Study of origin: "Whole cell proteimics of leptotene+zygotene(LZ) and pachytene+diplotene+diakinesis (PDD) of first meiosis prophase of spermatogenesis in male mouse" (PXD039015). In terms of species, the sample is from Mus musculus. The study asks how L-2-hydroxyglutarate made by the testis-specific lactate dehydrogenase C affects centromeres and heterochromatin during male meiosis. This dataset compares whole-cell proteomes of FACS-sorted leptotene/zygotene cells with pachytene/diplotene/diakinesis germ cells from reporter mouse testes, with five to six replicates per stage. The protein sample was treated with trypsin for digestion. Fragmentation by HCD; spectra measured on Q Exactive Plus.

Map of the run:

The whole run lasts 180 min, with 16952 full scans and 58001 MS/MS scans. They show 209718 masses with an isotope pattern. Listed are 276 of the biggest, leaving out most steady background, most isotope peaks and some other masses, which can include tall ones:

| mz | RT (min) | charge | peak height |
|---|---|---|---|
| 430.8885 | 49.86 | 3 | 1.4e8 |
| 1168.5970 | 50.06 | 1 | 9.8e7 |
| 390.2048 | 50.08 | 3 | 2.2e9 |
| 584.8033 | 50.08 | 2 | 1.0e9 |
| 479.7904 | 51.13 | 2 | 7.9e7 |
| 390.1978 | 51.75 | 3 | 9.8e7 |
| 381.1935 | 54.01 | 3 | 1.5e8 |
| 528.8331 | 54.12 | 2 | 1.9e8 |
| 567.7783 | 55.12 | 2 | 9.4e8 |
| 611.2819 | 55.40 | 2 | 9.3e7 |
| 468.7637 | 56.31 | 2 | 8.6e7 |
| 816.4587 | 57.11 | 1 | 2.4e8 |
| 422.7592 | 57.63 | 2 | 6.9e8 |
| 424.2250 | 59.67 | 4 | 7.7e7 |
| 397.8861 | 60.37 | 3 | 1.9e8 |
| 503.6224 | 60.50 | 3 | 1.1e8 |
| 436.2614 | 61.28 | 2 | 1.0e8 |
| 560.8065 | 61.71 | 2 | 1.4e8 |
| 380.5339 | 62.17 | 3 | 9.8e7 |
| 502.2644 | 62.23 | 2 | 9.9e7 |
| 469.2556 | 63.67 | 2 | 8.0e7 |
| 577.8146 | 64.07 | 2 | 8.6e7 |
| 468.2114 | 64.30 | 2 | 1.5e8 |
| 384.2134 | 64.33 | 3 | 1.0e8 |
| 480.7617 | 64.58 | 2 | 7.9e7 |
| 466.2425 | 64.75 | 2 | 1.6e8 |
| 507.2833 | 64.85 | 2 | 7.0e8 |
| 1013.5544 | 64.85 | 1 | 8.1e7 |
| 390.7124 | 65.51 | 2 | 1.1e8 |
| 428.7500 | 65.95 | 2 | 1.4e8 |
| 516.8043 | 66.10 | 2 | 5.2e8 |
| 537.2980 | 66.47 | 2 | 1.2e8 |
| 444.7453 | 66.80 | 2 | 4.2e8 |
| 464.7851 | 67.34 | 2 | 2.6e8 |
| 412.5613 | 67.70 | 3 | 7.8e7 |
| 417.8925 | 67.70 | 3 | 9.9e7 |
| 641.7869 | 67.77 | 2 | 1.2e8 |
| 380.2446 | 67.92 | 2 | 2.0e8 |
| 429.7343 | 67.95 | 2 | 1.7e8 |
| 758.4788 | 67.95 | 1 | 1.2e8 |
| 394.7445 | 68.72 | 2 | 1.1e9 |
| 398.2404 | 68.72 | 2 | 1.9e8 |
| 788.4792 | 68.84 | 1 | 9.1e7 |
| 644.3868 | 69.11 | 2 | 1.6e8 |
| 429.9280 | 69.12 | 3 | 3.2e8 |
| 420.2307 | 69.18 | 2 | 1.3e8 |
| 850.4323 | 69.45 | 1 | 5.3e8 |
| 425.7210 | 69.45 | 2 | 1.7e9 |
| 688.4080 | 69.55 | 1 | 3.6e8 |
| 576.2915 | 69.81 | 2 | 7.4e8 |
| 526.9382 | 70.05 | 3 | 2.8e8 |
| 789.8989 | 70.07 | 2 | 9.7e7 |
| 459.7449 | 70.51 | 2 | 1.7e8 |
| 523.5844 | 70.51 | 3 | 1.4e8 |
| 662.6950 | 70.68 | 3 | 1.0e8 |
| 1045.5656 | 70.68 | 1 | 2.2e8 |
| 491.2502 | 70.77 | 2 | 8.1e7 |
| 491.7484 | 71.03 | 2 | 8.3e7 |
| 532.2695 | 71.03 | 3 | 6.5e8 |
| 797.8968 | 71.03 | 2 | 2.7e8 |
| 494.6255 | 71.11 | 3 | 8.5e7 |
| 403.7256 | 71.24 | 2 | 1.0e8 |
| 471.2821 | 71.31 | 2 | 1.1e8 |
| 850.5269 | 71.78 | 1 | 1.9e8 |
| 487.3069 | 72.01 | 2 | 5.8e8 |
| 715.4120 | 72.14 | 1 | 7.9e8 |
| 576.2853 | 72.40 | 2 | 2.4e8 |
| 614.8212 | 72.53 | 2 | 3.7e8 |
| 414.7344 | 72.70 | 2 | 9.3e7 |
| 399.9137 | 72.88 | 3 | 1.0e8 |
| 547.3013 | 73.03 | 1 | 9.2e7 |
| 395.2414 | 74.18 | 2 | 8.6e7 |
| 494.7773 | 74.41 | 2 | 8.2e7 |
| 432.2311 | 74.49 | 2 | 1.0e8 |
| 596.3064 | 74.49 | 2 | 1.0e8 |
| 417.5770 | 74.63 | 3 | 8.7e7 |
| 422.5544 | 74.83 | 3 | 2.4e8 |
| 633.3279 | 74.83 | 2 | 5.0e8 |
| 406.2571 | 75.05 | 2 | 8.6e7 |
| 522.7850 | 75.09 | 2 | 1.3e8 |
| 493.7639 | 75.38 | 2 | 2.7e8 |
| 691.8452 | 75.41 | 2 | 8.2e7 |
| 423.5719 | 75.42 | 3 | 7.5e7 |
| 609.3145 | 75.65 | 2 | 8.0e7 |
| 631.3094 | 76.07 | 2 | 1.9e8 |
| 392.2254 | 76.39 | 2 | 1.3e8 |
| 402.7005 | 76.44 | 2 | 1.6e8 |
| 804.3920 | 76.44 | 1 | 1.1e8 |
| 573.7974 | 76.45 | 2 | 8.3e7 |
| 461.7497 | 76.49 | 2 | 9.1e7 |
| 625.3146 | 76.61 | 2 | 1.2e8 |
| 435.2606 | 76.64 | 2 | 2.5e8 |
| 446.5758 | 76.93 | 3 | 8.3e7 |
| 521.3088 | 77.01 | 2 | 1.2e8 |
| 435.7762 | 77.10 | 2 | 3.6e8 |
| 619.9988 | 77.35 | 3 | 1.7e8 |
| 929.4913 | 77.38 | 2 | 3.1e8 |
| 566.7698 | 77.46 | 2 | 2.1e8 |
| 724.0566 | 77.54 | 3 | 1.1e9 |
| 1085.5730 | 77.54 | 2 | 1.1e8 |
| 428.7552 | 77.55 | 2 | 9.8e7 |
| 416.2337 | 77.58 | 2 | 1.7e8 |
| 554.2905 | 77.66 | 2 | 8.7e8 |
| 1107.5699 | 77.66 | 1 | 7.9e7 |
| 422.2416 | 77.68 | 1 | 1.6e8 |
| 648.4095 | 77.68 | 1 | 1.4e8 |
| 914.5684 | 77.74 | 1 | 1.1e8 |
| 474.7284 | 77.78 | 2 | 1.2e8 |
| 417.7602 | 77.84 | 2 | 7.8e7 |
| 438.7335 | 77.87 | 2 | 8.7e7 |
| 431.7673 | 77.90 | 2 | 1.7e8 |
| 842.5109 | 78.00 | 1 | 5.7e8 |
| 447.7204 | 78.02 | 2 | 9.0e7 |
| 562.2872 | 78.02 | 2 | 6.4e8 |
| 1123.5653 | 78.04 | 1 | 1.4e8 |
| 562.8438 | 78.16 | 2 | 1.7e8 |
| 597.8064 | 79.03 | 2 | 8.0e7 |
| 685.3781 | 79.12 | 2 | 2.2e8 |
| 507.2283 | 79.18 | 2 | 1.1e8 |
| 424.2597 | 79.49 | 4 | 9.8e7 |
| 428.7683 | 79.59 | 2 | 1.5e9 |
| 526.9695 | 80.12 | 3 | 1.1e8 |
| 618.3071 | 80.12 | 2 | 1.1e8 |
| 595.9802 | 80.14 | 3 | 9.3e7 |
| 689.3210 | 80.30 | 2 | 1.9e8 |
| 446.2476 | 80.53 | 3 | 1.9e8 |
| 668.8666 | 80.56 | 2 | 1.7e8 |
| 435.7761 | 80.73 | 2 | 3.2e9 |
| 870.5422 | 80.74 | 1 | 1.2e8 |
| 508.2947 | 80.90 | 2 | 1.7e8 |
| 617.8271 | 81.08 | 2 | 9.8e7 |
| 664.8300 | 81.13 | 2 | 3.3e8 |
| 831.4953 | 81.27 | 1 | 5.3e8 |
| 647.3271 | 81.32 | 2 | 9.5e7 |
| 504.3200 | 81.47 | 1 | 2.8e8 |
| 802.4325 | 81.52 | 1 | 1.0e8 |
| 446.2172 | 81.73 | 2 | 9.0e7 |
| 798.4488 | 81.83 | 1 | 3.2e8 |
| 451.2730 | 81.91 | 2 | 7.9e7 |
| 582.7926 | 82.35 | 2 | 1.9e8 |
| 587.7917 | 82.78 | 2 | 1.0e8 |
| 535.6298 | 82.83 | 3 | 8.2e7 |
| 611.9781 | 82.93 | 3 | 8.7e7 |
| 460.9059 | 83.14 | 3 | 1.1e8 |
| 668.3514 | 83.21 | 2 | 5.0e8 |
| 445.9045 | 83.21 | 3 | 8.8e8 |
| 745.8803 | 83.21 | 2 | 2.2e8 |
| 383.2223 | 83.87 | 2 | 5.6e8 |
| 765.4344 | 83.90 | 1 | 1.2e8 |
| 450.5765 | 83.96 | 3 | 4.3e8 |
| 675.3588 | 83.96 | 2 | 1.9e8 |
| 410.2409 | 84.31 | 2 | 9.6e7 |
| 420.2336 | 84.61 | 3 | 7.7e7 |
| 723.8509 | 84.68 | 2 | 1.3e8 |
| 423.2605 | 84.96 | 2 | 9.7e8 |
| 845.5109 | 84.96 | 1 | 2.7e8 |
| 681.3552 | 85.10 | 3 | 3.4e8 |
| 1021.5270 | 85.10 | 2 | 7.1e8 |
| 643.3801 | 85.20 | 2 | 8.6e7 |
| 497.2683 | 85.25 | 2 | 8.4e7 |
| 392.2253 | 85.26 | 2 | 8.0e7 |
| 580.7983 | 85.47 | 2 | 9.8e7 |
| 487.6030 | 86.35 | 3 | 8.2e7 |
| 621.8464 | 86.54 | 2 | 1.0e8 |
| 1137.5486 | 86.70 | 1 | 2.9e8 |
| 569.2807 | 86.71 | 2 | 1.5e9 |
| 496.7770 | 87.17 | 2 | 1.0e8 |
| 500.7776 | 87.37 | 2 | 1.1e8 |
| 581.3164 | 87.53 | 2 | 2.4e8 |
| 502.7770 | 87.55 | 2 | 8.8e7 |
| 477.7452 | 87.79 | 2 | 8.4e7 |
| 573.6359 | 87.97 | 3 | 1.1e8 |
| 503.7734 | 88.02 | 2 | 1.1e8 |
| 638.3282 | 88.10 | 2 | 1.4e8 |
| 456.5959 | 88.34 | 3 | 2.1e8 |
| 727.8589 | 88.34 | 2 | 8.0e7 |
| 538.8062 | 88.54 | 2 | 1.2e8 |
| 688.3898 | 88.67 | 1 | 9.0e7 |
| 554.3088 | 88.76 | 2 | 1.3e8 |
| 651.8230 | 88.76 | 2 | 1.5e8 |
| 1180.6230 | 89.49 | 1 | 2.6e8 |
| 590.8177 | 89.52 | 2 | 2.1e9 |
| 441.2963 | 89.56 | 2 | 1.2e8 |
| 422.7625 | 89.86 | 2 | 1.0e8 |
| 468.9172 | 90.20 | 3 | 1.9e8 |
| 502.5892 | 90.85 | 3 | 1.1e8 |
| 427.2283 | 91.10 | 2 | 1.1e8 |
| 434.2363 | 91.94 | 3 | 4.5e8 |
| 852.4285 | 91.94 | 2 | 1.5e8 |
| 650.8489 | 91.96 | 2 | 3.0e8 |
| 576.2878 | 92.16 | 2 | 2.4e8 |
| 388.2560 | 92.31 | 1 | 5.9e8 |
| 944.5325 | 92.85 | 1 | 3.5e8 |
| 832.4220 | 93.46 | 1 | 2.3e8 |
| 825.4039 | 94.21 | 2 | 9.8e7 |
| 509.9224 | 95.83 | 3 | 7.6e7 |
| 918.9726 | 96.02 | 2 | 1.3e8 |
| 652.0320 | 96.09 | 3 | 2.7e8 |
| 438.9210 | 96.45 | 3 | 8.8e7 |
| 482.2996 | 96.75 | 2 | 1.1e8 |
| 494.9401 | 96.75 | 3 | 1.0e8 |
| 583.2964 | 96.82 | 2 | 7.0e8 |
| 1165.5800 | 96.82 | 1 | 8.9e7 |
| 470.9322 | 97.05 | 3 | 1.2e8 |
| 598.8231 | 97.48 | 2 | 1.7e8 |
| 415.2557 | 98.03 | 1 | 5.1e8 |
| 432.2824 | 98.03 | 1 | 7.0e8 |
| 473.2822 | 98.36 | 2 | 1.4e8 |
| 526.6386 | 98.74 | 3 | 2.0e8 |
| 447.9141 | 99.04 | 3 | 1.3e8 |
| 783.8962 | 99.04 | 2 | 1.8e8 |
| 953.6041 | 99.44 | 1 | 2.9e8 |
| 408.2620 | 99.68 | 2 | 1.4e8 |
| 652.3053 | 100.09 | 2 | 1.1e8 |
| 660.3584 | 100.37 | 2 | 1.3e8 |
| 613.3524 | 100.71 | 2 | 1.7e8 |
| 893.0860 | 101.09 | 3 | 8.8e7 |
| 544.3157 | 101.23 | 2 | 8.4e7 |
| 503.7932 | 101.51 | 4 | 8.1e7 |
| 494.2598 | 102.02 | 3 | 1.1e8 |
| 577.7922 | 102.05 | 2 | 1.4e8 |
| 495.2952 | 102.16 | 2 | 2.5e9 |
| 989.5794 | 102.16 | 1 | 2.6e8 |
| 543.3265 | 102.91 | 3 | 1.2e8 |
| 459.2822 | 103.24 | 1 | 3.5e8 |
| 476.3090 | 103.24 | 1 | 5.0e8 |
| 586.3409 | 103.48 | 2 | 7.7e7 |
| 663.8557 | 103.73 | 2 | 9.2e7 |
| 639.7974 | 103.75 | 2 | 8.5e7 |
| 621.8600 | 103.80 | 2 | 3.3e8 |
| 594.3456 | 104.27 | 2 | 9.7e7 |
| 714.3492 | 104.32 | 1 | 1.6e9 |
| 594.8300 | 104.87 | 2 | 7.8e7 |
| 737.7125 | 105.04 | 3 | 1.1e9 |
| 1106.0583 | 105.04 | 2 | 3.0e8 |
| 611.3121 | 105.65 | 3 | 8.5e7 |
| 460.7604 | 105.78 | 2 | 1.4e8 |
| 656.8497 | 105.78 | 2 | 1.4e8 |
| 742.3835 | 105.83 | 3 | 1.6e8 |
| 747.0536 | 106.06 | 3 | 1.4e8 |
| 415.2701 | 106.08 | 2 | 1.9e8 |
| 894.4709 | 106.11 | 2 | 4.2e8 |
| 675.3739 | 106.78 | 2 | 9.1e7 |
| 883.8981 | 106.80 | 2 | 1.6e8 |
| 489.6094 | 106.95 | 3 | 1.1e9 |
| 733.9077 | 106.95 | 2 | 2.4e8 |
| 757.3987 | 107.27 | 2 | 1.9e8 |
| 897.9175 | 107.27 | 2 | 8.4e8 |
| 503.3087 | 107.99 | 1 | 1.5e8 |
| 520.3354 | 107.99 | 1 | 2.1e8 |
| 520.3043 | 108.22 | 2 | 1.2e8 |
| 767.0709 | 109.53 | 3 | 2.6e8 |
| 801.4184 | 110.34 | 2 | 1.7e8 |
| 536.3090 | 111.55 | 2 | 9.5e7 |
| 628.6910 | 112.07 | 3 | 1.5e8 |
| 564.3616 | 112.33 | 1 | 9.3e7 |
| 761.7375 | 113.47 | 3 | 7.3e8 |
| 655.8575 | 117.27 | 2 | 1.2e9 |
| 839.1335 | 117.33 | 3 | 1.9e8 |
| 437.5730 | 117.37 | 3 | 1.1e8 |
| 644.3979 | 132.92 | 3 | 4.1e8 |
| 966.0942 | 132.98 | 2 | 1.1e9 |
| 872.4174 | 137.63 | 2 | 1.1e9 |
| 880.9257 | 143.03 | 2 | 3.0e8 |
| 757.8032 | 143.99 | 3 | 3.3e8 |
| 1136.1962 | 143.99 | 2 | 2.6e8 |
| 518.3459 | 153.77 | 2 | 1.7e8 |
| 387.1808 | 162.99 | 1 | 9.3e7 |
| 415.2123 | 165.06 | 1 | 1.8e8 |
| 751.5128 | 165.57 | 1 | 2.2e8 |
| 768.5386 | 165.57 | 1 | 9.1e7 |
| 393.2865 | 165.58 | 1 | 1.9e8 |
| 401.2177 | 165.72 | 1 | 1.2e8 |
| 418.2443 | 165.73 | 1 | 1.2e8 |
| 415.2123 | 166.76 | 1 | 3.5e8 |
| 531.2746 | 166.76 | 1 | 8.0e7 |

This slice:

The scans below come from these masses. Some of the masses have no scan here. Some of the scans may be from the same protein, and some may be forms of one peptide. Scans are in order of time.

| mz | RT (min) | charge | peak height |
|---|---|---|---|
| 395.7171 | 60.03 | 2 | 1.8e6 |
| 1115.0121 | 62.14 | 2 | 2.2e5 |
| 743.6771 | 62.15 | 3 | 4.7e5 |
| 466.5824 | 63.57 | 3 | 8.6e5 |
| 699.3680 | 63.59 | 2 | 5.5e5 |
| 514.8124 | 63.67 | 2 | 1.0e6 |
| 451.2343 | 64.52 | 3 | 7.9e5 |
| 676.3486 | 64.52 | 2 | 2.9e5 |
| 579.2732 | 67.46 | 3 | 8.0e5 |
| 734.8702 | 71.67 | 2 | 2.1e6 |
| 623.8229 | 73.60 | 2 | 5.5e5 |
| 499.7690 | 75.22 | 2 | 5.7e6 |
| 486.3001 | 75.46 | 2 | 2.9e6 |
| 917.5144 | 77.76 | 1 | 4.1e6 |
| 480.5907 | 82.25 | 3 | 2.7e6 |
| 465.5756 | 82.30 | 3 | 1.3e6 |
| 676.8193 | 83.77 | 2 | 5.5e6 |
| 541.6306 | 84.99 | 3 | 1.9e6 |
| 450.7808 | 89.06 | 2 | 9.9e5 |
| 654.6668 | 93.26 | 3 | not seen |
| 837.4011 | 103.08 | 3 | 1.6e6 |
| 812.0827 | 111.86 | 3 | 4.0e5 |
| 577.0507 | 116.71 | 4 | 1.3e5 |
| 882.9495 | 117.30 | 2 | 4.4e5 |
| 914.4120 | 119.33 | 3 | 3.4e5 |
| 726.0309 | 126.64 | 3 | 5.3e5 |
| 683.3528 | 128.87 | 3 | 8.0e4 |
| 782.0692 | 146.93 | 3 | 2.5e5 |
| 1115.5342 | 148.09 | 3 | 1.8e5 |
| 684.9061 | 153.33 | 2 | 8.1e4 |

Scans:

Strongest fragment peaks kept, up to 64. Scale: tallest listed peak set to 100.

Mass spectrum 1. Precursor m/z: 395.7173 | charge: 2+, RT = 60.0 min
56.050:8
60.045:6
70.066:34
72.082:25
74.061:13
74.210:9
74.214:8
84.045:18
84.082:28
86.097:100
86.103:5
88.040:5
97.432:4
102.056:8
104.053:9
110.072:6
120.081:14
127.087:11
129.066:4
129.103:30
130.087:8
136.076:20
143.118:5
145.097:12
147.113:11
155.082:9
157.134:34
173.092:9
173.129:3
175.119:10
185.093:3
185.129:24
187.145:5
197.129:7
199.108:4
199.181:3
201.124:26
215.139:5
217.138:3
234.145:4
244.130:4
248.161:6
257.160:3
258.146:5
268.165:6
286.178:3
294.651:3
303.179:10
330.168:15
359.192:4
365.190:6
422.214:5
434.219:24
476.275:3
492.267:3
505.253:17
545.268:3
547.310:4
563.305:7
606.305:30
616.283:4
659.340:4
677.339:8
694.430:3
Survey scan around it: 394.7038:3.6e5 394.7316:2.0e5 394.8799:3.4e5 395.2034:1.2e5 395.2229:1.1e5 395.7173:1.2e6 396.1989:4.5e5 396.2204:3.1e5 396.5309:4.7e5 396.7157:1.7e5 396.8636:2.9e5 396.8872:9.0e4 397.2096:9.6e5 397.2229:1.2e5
Match: LATAMAGR 99%
Labelled peaks: {"74.061": "Imm-T", "86.097": "Imm-L/I", "104.053": "Imm-M", "129.066": "internal AG", "145.097": "internal AT-CO", "155.082": "internal AT-H2O", "157.134": "a(2)", "173.092": "internal AT", "175.119": "y(1)", "185.129": "b(2)", "244.130": "internal ATA", "268.165": "b(3)-H2O", "286.178": "b(3)", "294.651": "y(6)-H2O++", "303.179": "y(3)", "330.168": "y(7)-H2O++", "434.219": "y(4)", "505.253": "y(5)", "606.305": "y(6)", "677.339": "y(7)"}

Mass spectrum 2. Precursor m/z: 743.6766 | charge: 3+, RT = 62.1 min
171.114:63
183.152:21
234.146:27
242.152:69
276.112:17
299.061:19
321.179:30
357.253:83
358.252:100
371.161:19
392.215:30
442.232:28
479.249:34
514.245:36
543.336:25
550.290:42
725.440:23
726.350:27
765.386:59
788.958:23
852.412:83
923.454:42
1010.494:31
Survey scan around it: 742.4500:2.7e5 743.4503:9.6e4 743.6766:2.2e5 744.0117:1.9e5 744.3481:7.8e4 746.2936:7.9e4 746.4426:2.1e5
Match: VAAAESSQETASSSASSQASASSK 99%
Labelled peaks: {"171.114": "b(2)", "234.146": "y(2)", "242.152": "b(3)", "321.179": "y(3)", "392.215": "y(4)", "442.232": "b(5)", "479.249": "y(5)", "550.290": "y(6)", "726.350": "b(8)-H2O", "765.386": "y(8)", "852.412": "y(9)", "923.454": "y(10)", "1010.494": "y(11)"}

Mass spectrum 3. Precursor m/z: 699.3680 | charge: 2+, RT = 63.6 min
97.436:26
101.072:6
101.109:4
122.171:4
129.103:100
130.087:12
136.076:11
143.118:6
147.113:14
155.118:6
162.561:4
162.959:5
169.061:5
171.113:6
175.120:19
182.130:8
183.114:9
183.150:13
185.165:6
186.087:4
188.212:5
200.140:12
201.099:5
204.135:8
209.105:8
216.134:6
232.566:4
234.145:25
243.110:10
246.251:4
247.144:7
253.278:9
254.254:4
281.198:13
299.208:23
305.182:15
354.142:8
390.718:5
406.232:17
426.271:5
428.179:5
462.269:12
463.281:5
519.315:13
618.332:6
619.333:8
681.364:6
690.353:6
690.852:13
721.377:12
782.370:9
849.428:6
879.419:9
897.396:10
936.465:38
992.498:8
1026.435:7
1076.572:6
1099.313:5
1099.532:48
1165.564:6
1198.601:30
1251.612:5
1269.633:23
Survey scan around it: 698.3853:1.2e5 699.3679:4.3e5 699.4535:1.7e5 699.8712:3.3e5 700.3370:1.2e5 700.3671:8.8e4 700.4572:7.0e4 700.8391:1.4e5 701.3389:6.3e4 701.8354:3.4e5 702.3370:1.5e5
Match: KAVYSQSDITASK 99%
Labelled peaks: {"101.072": "Imm-Q", "101.109": "a(1)", "129.103": "y(1)-H2O", "130.087": "y(1)-NH3", "136.076": "Imm-Y", "143.118": "internal AV-CO", "147.113": "y(1)", "171.113": "internal AV", "182.130": "b(2)-H2O", "183.114": "b(2)-NH3", "200.140": "b(2)", "216.134": "y(2)-H2O", "234.145": "y(2)", "281.198": "b(3)-H2O", "299.208": "b(3)", "305.182": "y(3)", "406.232": "y(4)", "462.269": "b(4)", "519.315": "y(5)", "690.353": "parent-H2O++", "690.852": "parent-NH3++", "721.377": "y(7)", "849.428": "y(8)", "879.419": "b(8)", "936.465": "y(9)", "992.498": "b(9)", "1099.532": "y(10)", "1198.601": "y(11)", "1251.612": "b(12)", "1269.633": "y(12)"}

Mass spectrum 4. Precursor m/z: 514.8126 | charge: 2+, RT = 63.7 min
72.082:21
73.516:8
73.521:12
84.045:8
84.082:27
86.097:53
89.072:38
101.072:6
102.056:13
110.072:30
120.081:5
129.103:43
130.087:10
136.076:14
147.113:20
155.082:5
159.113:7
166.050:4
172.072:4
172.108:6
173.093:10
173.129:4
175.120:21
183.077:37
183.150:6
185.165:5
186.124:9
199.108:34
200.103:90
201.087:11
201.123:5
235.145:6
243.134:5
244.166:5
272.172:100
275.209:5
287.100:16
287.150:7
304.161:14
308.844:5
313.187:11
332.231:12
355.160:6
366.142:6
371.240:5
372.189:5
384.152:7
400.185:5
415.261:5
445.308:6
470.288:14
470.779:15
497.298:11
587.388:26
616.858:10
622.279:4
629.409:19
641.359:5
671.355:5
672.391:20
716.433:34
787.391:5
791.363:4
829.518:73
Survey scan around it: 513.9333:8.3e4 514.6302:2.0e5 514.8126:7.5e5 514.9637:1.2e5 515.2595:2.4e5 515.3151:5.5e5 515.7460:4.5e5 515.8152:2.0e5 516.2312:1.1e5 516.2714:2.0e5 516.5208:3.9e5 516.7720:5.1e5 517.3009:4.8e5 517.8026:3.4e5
Match: AQLEAALGKK 95%
Labelled peaks: {"84.045": "Imm-E-H2O", "84.082": "Imm-K-NH3", "86.097": "Imm-L/I", "101.072": "Imm-Q", "102.056": "Imm-E", "129.103": "y(1)-H2O", "130.087": "y(1)-NH3", "147.113": "y(1)", "172.108": "a(2)", "183.077": "b(2)-NH3", "200.103": "b(2)", "275.209": "y(2)", "313.187": "b(3)", "332.231": "y(3)", "415.261": "y(8)++", "445.308": "y(4)", "470.288": "y(9)-H2O++", "470.779": "y(9)-NH3++", "587.388": "y(6)", "716.433": "y(7)", "829.518": "y(8)"}

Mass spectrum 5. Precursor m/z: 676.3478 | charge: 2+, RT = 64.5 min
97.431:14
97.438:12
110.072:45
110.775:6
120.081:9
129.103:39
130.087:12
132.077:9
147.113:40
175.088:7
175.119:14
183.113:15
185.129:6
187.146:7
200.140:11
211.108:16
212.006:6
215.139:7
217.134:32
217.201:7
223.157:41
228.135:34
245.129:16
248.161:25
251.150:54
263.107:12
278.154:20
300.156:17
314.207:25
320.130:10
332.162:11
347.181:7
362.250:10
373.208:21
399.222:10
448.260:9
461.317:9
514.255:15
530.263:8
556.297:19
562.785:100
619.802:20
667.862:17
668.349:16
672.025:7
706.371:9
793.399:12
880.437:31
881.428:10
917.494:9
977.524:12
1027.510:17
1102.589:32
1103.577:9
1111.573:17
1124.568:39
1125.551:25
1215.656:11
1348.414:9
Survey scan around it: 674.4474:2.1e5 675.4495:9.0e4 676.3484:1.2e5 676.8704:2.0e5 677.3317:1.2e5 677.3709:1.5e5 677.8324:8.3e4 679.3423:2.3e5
Match: INPFSSSTNKEK 99%
Labelled peaks: {"120.081": "Imm-F", "129.103": "y(1)-H2O", "130.087": "y(1)-NH3", "147.113": "y(1)", "200.140": "a(2)", "211.108": "b(2)-NH3", "228.135": "b(2)", "332.162": "internal PFS", "514.255": "y(9)++", "530.263": "b(10)-NH3++", "562.785": "y(10)++", "619.802": "y(11)++", "706.371": "y(6)", "793.399": "y(7)", "880.437": "y(8)", "1027.510": "y(9)", "1124.568": "y(10)"}

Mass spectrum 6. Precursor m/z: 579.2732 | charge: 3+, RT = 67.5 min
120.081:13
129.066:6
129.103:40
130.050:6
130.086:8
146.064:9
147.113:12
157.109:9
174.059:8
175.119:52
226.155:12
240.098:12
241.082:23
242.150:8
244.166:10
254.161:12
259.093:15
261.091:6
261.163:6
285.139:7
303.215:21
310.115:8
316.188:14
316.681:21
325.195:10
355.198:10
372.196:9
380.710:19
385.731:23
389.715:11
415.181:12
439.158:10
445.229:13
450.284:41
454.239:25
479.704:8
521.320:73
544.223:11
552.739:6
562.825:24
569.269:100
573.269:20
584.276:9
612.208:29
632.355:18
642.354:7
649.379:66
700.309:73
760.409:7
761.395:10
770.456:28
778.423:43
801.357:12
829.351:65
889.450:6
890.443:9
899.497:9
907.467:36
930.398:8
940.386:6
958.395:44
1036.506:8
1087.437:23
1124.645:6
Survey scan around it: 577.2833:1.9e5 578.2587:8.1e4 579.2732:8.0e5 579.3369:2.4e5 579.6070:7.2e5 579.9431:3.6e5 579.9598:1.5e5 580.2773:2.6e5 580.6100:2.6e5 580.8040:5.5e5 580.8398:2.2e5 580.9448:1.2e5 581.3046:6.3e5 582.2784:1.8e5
Match: RPAEDMEEEQAFKR 90%
Labelled peaks: {"120.081": "Imm-F", "157.109": "y(1)-H2O", "175.119": "y(1)", "241.082": "internal EE-H2O", "254.161": "b(2)", "259.093": "internal EE", "261.091": "internal ME", "261.163": "y(4)++", "285.139": "b(5)++", "303.215": "y(2)", "316.681": "y(5)-NH3++", "380.710": "y(6)-H2O++", "389.715": "y(6)++", "415.181": "b(7)++", "445.229": "y(7)-H2O++", "450.284": "y(3)", "454.239": "b(4)", "479.704": "b(8)++", "521.320": "y(4)", "544.223": "b(9)++", "569.269": "b(5)", "573.269": "parent-H2O+++", "584.276": "y(9)++", "632.355": "y(5)-NH3", "649.379": "y(5)", "700.309": "b(6)", "760.409": "y(6)-H2O", "761.395": "y(6)-NH3", "778.423": "y(6)", "801.357": "a(7)", "829.351": "b(7)", "889.450": "y(7)-H2O", "890.443": "y(7)-NH3", "907.467": "y(7)", "930.398": "a(8)", "940.386": "b(8)-H2O", "958.395": "b(8)", "1036.506": "y(8)", "1087.437": "b(9)"}

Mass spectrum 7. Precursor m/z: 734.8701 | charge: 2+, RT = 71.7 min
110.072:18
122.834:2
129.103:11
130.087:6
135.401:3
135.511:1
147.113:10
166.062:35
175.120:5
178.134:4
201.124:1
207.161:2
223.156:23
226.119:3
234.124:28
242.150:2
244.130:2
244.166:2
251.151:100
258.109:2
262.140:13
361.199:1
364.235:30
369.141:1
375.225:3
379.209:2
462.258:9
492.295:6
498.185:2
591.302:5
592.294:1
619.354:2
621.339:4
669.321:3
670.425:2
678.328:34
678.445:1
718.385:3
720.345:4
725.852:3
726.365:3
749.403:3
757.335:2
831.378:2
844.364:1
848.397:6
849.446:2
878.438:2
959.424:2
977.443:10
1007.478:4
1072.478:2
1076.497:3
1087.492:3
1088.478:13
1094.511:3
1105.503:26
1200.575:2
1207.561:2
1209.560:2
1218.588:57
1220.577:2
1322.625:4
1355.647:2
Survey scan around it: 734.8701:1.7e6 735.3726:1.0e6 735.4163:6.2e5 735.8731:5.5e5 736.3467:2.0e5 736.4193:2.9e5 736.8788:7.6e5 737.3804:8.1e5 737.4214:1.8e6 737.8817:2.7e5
Match: IHIQEQEESLDK 99%
Labelled peaks: {"110.072": "Imm-H", "129.103": "y(1)-H2O", "130.087": "y(1)-NH3", "147.113": "y(1)", "201.124": "internal SL", "223.156": "a(2)", "242.150": "internal IQ", "244.130": "y(2)-H2O", "251.151": "b(2)", "258.109": "internal QE", "262.140": "y(2)", "364.235": "b(3)", "375.225": "y(3)", "379.209": "internal HIQ", "462.258": "y(4)", "492.295": "b(4)", "591.302": "y(5)", "621.339": "b(5)", "669.321": "y(11)-H2O++", "678.328": "y(11)++", "720.345": "y(6)", "749.403": "b(6)", "831.378": "y(7)-NH3", "848.397": "y(7)", "878.438": "b(7)", "977.443": "y(8)", "1007.478": "b(8)", "1076.497": "b(9)-H2O", "1087.492": "y(9)-H2O", "1088.478": "y(9)-NH3", "1094.511": "b(9)", "1105.503": "y(9)", "1200.575": "y(10)-H2O", "1218.588": "y(10)", "1322.625": "b(11)", "1355.647": "y(11)"}

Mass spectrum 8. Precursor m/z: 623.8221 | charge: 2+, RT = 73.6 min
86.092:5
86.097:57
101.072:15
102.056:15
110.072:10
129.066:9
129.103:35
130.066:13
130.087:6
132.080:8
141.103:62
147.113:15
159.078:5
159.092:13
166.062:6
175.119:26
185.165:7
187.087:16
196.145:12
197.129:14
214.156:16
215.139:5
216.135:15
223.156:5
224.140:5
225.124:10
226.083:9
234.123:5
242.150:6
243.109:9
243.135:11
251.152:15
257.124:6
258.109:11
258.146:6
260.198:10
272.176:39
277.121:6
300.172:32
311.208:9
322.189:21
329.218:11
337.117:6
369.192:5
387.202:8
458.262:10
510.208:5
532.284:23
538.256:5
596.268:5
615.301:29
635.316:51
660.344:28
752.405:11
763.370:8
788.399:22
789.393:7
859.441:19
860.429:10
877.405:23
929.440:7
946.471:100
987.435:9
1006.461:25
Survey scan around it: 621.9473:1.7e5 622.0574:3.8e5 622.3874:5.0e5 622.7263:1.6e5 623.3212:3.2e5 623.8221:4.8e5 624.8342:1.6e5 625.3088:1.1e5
Match: LWSAQQGNSVR isolated at M+1 90%
Labelled peaks: {"86.097": "Imm-L/I", "101.072": "Imm-Q", "159.092": "Imm-W", "175.119": "y(1)", "272.176": "a(2)", "300.172": "b(2)", "369.192": "b(3)-H2O", "387.202": "b(3)", "532.284": "y(5)", "660.344": "y(6)", "788.399": "y(7)", "859.441": "y(8)", "929.440": "y(9)-NH3", "946.471": "y(9)"}

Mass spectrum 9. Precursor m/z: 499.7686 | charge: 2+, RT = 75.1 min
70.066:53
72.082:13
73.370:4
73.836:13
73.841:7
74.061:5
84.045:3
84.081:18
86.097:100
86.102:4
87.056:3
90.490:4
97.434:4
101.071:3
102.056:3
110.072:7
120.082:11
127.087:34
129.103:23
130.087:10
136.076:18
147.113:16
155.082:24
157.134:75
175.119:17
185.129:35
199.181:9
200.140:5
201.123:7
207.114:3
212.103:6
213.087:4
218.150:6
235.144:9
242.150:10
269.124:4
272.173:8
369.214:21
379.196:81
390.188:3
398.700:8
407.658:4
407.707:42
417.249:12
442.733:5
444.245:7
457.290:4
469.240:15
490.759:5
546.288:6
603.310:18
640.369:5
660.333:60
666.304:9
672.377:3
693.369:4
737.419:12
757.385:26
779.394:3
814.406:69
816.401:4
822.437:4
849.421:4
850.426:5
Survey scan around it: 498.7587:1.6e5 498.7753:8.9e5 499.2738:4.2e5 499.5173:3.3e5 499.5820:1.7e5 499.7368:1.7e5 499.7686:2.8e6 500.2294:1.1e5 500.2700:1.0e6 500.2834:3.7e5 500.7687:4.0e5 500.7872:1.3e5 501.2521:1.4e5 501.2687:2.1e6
Match: ALGPGGELER 99%
Labelled peaks: {"70.066": "Imm-P", "84.045": "Imm-E-H2O", "86.097": "Imm-L/I", "102.056": "Imm-E", "127.087": "internal GP-CO", "155.082": "internal GP", "157.134": "a(2)", "175.119": "y(1)", "185.129": "b(2)", "212.103": "internal GPG", "242.150": "b(3)", "269.124": "internal GPGG", "379.196": "y(7)++", "398.700": "y(8)-H2O++", "407.707": "y(8)++", "417.249": "y(3)", "490.759": "parent-H2O++", "546.288": "y(4)", "603.310": "y(5)", "660.333": "y(6)", "757.385": "y(7)", "814.406": "y(8)"}

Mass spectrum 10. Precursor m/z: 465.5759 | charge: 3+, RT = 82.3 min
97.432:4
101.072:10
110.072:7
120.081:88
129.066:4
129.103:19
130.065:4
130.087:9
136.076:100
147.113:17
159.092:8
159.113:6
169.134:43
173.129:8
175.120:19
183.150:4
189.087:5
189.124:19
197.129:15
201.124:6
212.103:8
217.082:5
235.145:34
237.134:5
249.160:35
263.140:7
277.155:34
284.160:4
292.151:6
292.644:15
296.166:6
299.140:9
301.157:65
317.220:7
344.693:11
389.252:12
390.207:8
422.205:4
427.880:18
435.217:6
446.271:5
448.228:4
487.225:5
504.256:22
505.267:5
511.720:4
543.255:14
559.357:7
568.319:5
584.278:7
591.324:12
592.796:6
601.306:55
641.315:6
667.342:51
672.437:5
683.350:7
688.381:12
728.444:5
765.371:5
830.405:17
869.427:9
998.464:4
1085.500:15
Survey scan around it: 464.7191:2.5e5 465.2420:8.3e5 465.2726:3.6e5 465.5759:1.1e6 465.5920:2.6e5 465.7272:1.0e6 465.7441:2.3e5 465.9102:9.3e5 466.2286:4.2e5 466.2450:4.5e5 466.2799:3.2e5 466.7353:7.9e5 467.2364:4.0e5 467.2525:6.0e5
Match: IPVSEWDNHGIK 90%
Labelled peaks: {"110.072": "Imm-H", "129.103": "y(1)-H2O", "130.087": "y(1)-NH3", "147.113": "y(1)", "159.092": "Imm-W", "159.113": "y(3)++", "183.150": "a(2)", "317.220": "y(3)", "427.880": "y(11)+++", "435.217": "y(7)++", "543.255": "y(9)++", "568.319": "y(5)", "584.278": "y(10)-NH3++", "592.796": "y(10)++", "641.315": "y(11)++", "683.350": "y(6)", "869.427": "y(7)", "998.464": "y(8)", "1085.500": "y(9)"}

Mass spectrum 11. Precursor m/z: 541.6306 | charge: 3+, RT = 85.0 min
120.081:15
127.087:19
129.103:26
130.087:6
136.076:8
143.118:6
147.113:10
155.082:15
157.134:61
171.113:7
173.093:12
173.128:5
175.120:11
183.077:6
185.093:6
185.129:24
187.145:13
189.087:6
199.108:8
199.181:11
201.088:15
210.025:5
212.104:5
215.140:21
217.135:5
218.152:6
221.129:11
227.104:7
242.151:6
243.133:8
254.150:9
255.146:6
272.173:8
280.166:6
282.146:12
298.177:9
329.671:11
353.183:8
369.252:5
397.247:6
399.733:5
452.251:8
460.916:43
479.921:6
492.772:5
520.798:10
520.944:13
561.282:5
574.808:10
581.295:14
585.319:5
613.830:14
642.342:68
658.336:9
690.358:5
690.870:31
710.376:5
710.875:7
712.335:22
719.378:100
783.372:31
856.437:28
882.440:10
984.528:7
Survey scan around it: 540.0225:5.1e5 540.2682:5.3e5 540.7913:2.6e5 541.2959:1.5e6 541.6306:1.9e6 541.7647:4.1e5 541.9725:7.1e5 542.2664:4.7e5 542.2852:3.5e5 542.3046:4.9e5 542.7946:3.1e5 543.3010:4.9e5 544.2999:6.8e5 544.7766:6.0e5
Match: ALGPGGELEREQLPR isolated at M+1 99%
Labelled peaks: {"157.134": "a(2)", "175.120": "y(1)", "185.129": "b(2)", "212.104": "internal GPG", "242.151": "b(3)", "255.146": "y(2)-NH3", "272.173": "y(2)", "399.733": "y(6)++", "460.916": "y(12)+++", "479.921": "y(13)+++", "520.798": "y(8)++", "585.319": "y(9)++", "613.830": "y(10)++", "642.342": "y(11)++", "690.870": "y(12)++", "710.376": "y(13)-H2O++", "710.875": "y(13)-H2O++ isotope", "719.378": "y(13)++"}

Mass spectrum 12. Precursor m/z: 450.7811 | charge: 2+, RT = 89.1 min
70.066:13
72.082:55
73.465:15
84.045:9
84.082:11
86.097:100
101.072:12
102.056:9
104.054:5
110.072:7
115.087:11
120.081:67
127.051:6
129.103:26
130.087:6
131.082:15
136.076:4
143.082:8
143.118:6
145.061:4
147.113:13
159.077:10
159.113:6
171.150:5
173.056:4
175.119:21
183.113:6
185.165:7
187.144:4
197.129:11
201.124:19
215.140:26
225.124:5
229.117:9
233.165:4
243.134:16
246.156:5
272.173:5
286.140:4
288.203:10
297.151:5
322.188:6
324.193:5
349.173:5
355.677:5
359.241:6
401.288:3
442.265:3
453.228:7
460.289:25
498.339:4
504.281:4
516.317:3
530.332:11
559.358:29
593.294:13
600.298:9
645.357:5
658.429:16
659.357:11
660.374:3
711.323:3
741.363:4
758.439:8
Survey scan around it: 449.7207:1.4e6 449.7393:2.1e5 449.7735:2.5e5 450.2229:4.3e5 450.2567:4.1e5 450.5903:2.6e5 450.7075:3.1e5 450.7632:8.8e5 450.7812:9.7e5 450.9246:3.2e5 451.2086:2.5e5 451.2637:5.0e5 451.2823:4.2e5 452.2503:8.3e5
Match: ELVVTIAR 99%
Labelled peaks: {"72.082": "Imm-V", "84.045": "Imm-E-H2O", "86.097": "Imm-L/I", "102.056": "a(1)", "175.119": "y(1)", "183.113": "internal VT-H2O", "201.124": "internal VT", "215.140": "a(2)", "225.124": "b(2)-H2O", "243.134": "b(2)", "246.156": "y(2)", "324.193": "b(3)-H2O", "359.241": "y(3)", "442.265": "parent-NH3++", "460.289": "y(4)", "559.358": "y(5)", "658.429": "y(6)"}

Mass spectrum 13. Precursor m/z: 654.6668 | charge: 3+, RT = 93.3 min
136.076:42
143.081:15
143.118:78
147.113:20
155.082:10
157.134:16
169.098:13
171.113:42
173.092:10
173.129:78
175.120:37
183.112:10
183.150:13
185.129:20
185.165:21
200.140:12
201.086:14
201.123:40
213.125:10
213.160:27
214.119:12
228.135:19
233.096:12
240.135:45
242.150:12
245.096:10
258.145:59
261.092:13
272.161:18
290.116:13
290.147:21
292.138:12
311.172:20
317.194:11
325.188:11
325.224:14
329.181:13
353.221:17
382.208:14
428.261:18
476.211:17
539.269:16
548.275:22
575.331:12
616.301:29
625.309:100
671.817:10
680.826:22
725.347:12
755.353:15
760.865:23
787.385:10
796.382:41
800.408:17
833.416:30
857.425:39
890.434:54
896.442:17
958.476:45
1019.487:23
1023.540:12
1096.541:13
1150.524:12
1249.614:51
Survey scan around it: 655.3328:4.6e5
Match: GISIAAAEPGHTGPAWEAAR 99%
Labelled peaks: {"143.081": "internal AA", "143.118": "a(2)", "155.082": "internal PG", "157.134": "internal IA-CO", "169.098": "internal PA", "171.113": "b(2)", "173.092": "internal AE-CO", "173.129": "internal IS-CO", "175.120": "y(1)", "183.112": "internal IS-H2O", "185.129": "internal IA", "201.086": "internal AE", "201.123": "internal IS", "214.119": "internal AAA", "240.135": "b(3)-H2O", "258.145": "b(3)", "272.161": "internal SIA", "317.194": "y(3)", "353.221": "b(4)-H2O", "539.269": "y(10)-H2O++", "548.275": "y(10)++", "616.301": "y(12)-H2O++", "625.309": "y(12)++", "680.826": "y(13)-H2O++", "725.347": "y(14)++", "760.865": "y(15)++", "787.385": "y(16)-H2O++", "796.382": "y(16)++", "800.408": "y(7)", "857.425": "y(8)", "896.442": "y(18)++", "958.476": "y(9)", "1249.614": "y(12)"}

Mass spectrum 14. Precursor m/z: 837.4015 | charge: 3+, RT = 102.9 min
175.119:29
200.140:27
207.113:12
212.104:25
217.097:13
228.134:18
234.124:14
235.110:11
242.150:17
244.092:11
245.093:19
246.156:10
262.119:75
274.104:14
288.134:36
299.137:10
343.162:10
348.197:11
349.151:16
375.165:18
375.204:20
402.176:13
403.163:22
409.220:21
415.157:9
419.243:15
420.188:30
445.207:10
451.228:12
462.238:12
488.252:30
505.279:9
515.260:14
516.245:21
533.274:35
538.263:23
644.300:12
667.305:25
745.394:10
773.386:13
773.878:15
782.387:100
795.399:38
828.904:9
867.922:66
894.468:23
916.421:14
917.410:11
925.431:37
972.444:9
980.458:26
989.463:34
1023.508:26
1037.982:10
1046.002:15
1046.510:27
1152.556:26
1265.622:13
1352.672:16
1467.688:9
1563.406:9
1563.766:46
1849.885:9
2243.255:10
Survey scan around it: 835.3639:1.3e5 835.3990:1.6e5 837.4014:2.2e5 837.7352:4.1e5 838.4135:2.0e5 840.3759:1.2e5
Match: ASFNLQDGNPNSLEEVKEEYAR 99%
Labelled peaks: {"175.119": "y(1)", "200.140": "internal NL-CO", "207.113": "internal SF-CO", "212.104": "internal NP", "217.097": "internal SF-H2O", "228.134": "internal NL", "234.124": "internal FN-CO", "235.110": "internal SF", "242.150": "internal LQ", "244.092": "internal QD", "246.156": "y(2)", "262.119": "internal FN", "288.134": "b(3)-H2O", "299.137": "internal PNS", "349.151": "internal SFN", "375.204": "internal FNL", "402.176": "b(4)-H2O", "403.163": "b(4)-NH3", "409.220": "y(3)", "415.157": "internal QDGN", "420.188": "b(4)", "462.238": "internal SFNL", "505.279": "a(5)", "515.260": "b(5)-H2O", "516.245": "b(5)-NH3", "533.274": "b(5)", "538.263": "y(4)", "644.300": "b(6)-NH3", "667.305": "y(5)", "773.386": "y(13)-H2O++", "773.878": "y(13)-NH3++", "782.387": "y(13)++", "795.399": "y(6)", "867.922": "y(15)++", "894.468": "y(7)", "916.421": "y(16)-H2O++", "925.431": "y(16)++", "980.458": "y(17)-H2O++", "989.463": "y(17)++", "1023.508": "y(8)", "1046.002": "y(18)++", "1046.510": "y(18)++ isotope", "1152.556": "y(9)", "1352.672": "y(11)", "1563.766": "y(13)"}

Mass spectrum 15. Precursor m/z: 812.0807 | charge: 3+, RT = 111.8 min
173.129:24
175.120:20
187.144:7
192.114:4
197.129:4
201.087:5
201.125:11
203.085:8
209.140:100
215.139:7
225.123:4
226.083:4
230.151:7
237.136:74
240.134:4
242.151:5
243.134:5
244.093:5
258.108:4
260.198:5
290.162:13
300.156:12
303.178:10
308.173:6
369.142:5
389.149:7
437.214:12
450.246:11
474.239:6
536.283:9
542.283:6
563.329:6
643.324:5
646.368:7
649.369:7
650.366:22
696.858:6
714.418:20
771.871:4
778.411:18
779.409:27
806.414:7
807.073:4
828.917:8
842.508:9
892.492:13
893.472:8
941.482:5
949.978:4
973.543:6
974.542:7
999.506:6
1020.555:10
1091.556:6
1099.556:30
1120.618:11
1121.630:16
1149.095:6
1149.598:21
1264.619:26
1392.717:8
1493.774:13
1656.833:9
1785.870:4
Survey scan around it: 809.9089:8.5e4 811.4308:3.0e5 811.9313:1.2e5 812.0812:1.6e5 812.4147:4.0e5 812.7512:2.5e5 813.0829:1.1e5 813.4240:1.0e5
Match: HVAEVLEYTKDEQLESLFQR 99%
Labelled peaks: {"173.129": "internal SL-CO", "175.120": "y(1)", "201.087": "internal AE", "201.125": "internal SL", "209.140": "a(2)", "215.139": "internal LE-CO", "225.123": "internal LE-H2O", "230.151": "internal TK", "237.136": "b(2)", "242.151": "internal QL", "243.134": "internal LE", "258.108": "internal EQ", "290.162": "b(3)-H2O", "300.156": "internal VAE", "303.178": "y(2)", "308.173": "b(3)", "437.214": "b(4)", "450.246": "y(3)", "536.283": "b(5)", "563.329": "y(4)", "643.324": "b(11)++", "649.369": "b(6)", "650.366": "y(5)", "696.858": "y(11)++", "771.871": "b(13)++", "778.411": "b(7)", "779.409": "y(6)", "806.414": "parent-NH3+++", "828.917": "y(13)++", "892.492": "y(7)", "941.482": "b(8)", "949.978": "y(15)++", "999.506": "y(16)++", "1020.555": "y(8)", "1099.556": "y(18)++", "1149.095": "y(19)++", "1149.598": "y(9)", "1264.619": "y(10)", "1392.717": "y(11)", "1493.774": "y(12)", "1656.833": "y(13)", "1785.870": "y(14)"}

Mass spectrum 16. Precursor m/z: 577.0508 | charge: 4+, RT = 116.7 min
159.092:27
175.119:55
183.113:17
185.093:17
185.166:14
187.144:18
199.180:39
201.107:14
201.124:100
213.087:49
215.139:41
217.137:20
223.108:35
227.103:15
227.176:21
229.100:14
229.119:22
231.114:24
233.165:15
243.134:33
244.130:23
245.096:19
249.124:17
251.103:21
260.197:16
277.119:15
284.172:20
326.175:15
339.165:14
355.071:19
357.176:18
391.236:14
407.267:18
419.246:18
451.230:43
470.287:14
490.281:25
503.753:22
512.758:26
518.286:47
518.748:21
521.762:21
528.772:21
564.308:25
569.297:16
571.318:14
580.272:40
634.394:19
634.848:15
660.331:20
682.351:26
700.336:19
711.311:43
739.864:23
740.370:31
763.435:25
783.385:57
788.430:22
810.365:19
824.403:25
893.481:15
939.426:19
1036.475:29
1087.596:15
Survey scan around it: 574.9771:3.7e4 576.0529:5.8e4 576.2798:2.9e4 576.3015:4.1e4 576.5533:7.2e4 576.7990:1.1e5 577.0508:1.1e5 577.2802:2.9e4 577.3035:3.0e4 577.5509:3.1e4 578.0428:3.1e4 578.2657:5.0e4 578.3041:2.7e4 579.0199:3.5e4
Match: KVDLSHSSSTLLPDLMEFER isolated at M+1 90%
Labelled peaks: {"175.119": "y(1)", "326.175": "b(3)-NH3", "451.230": "y(3)", "512.758": "b(10)-H2O++", "518.748": "y(8)++", "521.762": "b(10)++", "569.297": "b(11)-H2O++", "580.272": "y(4)", "634.848": "b(12)++", "682.351": "y(11)++", "711.311": "y(5)", "788.430": "b(15)-H2O++", "824.403": "y(6)", "939.426": "y(7)", "1036.475": "y(8)"}

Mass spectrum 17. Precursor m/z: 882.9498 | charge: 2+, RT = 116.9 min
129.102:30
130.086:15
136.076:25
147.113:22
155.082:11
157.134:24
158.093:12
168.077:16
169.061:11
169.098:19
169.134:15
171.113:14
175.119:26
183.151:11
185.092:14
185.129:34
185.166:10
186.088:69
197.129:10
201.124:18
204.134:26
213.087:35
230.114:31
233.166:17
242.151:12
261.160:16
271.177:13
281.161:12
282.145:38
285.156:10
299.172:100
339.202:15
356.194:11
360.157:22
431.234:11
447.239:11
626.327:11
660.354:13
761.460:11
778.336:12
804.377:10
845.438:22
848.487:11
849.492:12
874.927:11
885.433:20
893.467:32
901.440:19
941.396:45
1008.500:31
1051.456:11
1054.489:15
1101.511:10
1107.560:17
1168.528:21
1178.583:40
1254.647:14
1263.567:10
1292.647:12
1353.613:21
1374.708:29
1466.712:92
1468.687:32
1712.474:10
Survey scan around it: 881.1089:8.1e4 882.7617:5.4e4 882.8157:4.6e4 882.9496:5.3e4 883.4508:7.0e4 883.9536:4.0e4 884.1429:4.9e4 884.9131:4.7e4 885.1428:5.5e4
Match: QGIPDFVYGQEDLVGK 99%
Labelled peaks: {"129.102": "y(1)-H2O", "130.086": "y(1)-NH3", "136.076": "Imm-Y", "147.113": "y(1)", "158.093": "a(2)", "168.077": "b(2)-H2O", "169.061": "b(2)-NH3", "186.088": "b(2)", "204.134": "y(2)", "271.177": "a(3)", "281.161": "b(3)-H2O", "282.145": "b(3)-NH3", "299.172": "b(3)", "360.157": "internal PDF", "660.354": "y(6)", "845.438": "y(8)", "1008.500": "y(9)", "1107.560": "y(10)", "1254.647": "y(11)", "1466.712": "y(13)"}

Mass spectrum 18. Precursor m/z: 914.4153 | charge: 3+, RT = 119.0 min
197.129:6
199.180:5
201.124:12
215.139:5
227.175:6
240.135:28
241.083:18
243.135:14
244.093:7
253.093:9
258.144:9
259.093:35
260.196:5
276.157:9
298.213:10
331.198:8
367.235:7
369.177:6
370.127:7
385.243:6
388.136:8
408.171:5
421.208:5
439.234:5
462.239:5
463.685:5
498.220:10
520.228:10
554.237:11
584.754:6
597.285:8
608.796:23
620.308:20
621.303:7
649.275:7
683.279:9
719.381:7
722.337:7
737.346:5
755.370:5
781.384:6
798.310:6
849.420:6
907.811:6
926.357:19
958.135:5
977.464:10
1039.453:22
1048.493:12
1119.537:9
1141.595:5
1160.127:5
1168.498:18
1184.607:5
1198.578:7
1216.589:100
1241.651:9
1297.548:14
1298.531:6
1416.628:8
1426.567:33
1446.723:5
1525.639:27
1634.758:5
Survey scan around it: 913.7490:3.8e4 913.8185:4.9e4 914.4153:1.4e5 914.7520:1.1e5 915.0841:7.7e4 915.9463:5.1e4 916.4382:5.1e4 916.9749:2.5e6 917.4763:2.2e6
Match: HDPGFEDQLEEEVPAAEEVGTWEK 99%
Labelled peaks: {"197.129": "internal VP", "215.139": "internal LE-CO", "240.135": "internal PAA", "241.083": "internal EE-H2O", "243.135": "internal LE", "244.093": "internal DQ", "253.093": "b(2)", "258.144": "y(2)-H2O", "259.093": "internal EE", "276.157": "y(2)", "369.177": "internal PAAE", "370.127": "internal EEE-H2O", "388.136": "internal EEE", "462.239": "y(3)", "463.685": "b(8)++", "498.220": "internal PAAEE", "520.228": "b(9)++", "554.237": "b(5)", "584.754": "b(10)++", "608.796": "y(11)++", "620.308": "y(5)", "649.275": "b(11)++", "683.279": "b(6)", "719.381": "y(6)", "798.310": "b(7)", "926.357": "b(8)", "977.464": "y(8)", "1039.453": "b(9)", "1048.493": "y(9)", "1119.537": "y(10)", "1168.498": "b(10)", "1198.578": "y(11)-H2O", "1216.589": "y(11)", "1297.548": "b(11)", "1426.567": "b(12)", "1525.639": "b(13)"}

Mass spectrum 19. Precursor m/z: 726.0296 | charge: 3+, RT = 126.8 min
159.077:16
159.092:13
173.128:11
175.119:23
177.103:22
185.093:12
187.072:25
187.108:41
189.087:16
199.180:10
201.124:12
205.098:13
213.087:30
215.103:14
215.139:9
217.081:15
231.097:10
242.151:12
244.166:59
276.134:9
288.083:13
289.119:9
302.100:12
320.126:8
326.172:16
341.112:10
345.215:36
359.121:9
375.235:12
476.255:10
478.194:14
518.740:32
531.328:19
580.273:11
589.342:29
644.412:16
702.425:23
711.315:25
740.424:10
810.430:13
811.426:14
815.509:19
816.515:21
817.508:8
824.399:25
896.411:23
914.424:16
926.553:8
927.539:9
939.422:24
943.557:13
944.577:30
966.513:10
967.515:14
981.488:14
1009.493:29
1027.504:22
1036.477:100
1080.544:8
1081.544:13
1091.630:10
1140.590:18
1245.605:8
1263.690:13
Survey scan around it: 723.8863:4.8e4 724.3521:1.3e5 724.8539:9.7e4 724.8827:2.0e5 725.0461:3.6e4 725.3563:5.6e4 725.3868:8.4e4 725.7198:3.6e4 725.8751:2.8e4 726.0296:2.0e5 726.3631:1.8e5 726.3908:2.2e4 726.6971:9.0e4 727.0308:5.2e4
Match: VDLSHSSSTLLPDLMEFER 99%
Labelled peaks: {"175.119": "y(1)", "187.108": "a(2)", "215.103": "b(2)", "326.172": "internal LPD", "518.740": "y(8)++", "580.273": "y(4)", "711.315": "y(5)", "824.399": "y(6)", "896.411": "b(9)-H2O", "914.424": "b(9)", "939.422": "y(7)", "981.488": "y(17)++", "1009.493": "b(10)-H2O", "1027.504": "b(10)", "1036.477": "y(8)", "1140.590": "b(11)"}

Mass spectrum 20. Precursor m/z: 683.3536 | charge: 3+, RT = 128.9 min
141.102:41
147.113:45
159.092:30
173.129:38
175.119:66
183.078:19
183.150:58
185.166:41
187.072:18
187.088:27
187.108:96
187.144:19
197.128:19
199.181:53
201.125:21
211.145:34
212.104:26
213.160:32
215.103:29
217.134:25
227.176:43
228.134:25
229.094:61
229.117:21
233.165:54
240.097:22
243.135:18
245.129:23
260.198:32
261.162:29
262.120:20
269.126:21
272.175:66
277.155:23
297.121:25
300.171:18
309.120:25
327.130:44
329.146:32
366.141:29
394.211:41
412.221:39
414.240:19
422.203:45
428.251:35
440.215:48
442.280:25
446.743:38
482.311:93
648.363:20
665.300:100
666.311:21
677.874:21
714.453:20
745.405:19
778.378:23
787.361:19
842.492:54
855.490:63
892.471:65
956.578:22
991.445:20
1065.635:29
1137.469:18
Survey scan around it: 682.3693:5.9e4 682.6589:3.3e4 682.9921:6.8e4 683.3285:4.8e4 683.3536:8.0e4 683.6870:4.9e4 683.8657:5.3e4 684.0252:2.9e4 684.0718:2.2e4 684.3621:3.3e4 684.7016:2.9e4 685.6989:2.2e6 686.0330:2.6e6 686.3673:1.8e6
Match: [Gln->pyro-Glu]-QAGGNPWHQFVENNLILK 90%
Labelled peaks: {"147.113": "y(1)", "159.092": "Imm-W", "183.078": "b(2)", "187.144": "y(3)++", "212.104": "a(3)", "240.097": "b(3)", "260.198": "y(2)", "269.126": "a(4)", "297.121": "b(4)", "677.874": "y(11)++", "714.453": "y(6)"}

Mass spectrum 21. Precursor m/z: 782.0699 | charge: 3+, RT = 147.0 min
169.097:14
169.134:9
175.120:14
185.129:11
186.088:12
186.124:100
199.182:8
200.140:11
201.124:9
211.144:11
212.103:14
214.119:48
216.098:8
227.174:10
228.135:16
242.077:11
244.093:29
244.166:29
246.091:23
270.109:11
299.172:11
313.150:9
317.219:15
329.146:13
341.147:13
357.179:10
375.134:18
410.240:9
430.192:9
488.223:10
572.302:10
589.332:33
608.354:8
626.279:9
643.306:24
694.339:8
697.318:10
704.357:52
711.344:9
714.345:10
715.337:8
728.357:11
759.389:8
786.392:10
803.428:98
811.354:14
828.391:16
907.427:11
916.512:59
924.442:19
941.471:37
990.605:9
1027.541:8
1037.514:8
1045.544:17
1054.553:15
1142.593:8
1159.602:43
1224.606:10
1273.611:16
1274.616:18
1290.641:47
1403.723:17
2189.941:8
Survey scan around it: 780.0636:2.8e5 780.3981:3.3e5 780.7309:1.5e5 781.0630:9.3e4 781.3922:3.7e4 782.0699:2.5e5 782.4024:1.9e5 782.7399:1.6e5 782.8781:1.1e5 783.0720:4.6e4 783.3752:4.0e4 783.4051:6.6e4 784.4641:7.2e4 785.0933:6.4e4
Match: NVDSNLANLIMNEIVDNGTAVK 99%
Labelled peaks: {"185.129": "internal LA", "186.088": "internal AN", "186.124": "a(2)", "199.182": "internal LI-CO", "200.140": "internal NL-CO", "201.124": "y(4)-NH3++", "214.119": "b(2)", "216.098": "internal NE-CO", "227.174": "internal LI", "228.135": "internal NL", "244.093": "internal NE", "246.091": "internal MN", "299.172": "internal NLA", "317.219": "y(3)", "329.146": "b(3)", "357.179": "internal NEI", "375.134": "internal MNE", "430.192": "internal DSNL", "572.302": "y(6)-NH3", "589.332": "y(6)", "626.279": "b(6)-NH3", "643.306": "b(6)", "697.318": "b(7)-NH3", "704.357": "y(7)", "714.345": "b(7)", "803.428": "y(8)", "811.354": "b(8)-NH3", "828.391": "b(8)", "916.512": "y(9)", "924.442": "b(9)-NH3", "941.471": "b(9)", "1027.541": "y(10)-H2O", "1054.553": "b(10)", "1159.602": "y(11)", "1273.611": "y(12)-NH3", "1274.616": "y(12)-NH3 isotope", "1290.641": "y(12)", "1403.723": "y(13)"}

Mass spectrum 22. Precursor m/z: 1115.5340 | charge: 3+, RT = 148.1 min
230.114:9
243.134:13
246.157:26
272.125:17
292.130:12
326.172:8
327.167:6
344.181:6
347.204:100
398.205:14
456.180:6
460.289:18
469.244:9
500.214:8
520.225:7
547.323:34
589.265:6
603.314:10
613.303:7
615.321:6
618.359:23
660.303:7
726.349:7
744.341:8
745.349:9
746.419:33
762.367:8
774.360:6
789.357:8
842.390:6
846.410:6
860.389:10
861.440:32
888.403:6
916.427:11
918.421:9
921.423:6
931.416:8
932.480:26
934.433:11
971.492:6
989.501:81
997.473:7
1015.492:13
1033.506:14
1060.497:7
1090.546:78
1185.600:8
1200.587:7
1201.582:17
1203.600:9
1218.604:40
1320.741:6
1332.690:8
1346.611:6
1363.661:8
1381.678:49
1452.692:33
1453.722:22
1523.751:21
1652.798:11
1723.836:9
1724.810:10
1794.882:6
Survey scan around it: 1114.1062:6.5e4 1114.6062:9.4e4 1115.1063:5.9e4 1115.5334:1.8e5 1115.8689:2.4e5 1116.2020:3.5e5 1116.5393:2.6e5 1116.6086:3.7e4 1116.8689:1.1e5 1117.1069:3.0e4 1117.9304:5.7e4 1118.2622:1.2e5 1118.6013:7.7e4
Match: LETTWMTAVGLSEMAAEAAYQTGADQASITAR 99%
Labelled peaks: {"230.114": "internal QT", "243.134": "b(2)", "246.157": "y(2)", "272.125": "internal AAE", "292.130": "internal YQ", "326.172": "b(3)-H2O", "344.181": "b(3)", "347.204": "y(3)", "460.289": "y(4)", "520.225": "internal TTWM", "547.323": "y(5)", "613.303": "b(5)-H2O", "618.359": "y(6)", "744.341": "b(6)-H2O", "746.419": "y(7)", "762.367": "y(15)++", "861.440": "y(8)", "916.427": "b(8)-H2O", "932.480": "y(9)", "934.433": "b(8)", "971.492": "y(10)-H2O", "989.501": "y(10)", "1015.492": "b(9)-H2O", "1033.506": "b(9)", "1090.546": "b(10)", "1185.600": "b(11)-H2O", "1200.587": "y(12)-H2O", "1201.582": "y(12)-NH3", "1203.600": "b(11)", "1218.604": "y(12)", "1363.661": "y(13)-H2O", "1381.678": "y(13)", "1452.692": "y(14)", "1523.751": "y(15)", "1652.798": "y(16)", "1723.836": "y(17)", "1794.882": "y(18)"}

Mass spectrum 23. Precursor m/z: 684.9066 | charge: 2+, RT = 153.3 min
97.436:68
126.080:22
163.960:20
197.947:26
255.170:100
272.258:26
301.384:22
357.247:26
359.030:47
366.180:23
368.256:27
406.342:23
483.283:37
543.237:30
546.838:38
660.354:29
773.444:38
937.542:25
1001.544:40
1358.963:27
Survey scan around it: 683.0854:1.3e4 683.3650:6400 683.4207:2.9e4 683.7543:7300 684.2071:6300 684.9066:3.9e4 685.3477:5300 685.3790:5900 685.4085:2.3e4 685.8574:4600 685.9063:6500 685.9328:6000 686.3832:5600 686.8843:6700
Match: [Formyl]-IILDLISESPIK 90%
Labelled peaks: {"255.170": "b(2)", "357.247": "y(3)", "368.256": "b(3)", "483.283": "b(4)", "660.354": "y(6)", "773.444": "y(7)", "1001.544": "y(9)"}

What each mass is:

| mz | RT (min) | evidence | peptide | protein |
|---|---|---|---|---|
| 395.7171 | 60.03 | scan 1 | LATAMAGR | Sdad1 |
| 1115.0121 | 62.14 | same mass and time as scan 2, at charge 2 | VAAAESSQETASSSASSQASASSK | Magea13 |
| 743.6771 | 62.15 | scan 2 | VAAAESSQETASSSASSQASASSK | Magea13 |
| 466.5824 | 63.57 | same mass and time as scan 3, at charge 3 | KAVYSQSDITASK | Stra8 |
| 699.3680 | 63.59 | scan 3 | KAVYSQSDITASK | Stra8 |
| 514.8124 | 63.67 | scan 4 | AQLEAALGKK | Vma12 |
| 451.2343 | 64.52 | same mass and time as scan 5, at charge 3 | INPFSSSTNKEK | Sdad1 |
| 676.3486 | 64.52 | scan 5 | INPFSSSTNKEK | Sdad1 |
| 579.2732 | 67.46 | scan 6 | RPAEDMEEEQAFKR | Hnrnpk |
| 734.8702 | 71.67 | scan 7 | IHIQEQEESLDK | Stra8 |
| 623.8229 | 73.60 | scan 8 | LWSAQQGNSVR isolated at M+1 | - |
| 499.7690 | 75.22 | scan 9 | ALGPGGELER | Vma12 |
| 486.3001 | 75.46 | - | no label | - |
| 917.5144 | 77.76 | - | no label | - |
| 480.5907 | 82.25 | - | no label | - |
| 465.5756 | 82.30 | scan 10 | IPVSEWDNHGIK | Ckap2l |
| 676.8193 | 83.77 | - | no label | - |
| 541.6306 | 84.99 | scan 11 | ALGPGGELEREQLPR isolated at M+1 | Vma12 |
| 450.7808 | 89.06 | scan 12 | ELVVTIAR | Pih1d1 |
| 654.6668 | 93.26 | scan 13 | GISIAAAEPGHTGPAWEAAR | Spart |
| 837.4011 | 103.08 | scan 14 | ASFNLQDGNPNSLEEVKEEYAR | Stra8 |
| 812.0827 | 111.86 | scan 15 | HVAEVLEYTKDEQLESLFQR | Eif2s1 |
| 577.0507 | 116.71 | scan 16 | KVDLSHSSSTLLPDLMEFER isolated at M+1 | Stra8 |
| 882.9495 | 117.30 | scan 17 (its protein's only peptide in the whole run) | QGIPDFVYGQEDLVGK | Gdpgp1 (rests on one peptide) |
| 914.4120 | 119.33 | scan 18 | HDPGFEDQLEEEVPAAEEVGTWEK | Magea13 |
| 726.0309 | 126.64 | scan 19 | VDLSHSSSTLLPDLMEFER | Stra8 |
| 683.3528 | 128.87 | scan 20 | [Gln->pyro-Glu]-QAGGNPWHQFVENNLILK | Pdpk1 |
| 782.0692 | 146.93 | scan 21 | NVDSNLANLIMNEIVDNGTAVK | Spast |
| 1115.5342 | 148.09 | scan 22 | LETTWMTAVGLSEMAAEAAYQTGADQASITAR | Diablo |
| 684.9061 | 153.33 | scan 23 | [Formyl]-IILDLISESPIK | Hnrnpk |

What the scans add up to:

- Scans 1 and 5: 2 peptides of Protein SDA1 homolog (Sdad1, Q80UZ2). These scans cover residues 614-621 and 634-645 of its 687 residues.
- Scans 2 and 18: 2 peptides of MAGE family member A13 (Magea13, Q99PA7). These scans cover residues 7-54 of its 320 residues.
- Scans 3, 7, 14, 16 and 19: 5 peptides of Stimulated by retinoic acid gene 8 protein (Stra8, P70278). These scans cover residues 52-64, 73-84, 90-111 and 195-214 of its 393 residues.
- Scans 4, 9 and 11: 3 peptides of Vacuolar ATPase assembly protein VMA12 (Vma12, Q5SYH2). These scans cover residues 14-28 and 32-41 of its 208 residues.
- Scans 6 and 23: 2 peptides of Heterogeneous nuclear ribonucleoprotein K (Hnrnpk, P61979). These scans cover residues 22-35 and 208-219 of its 463 residues.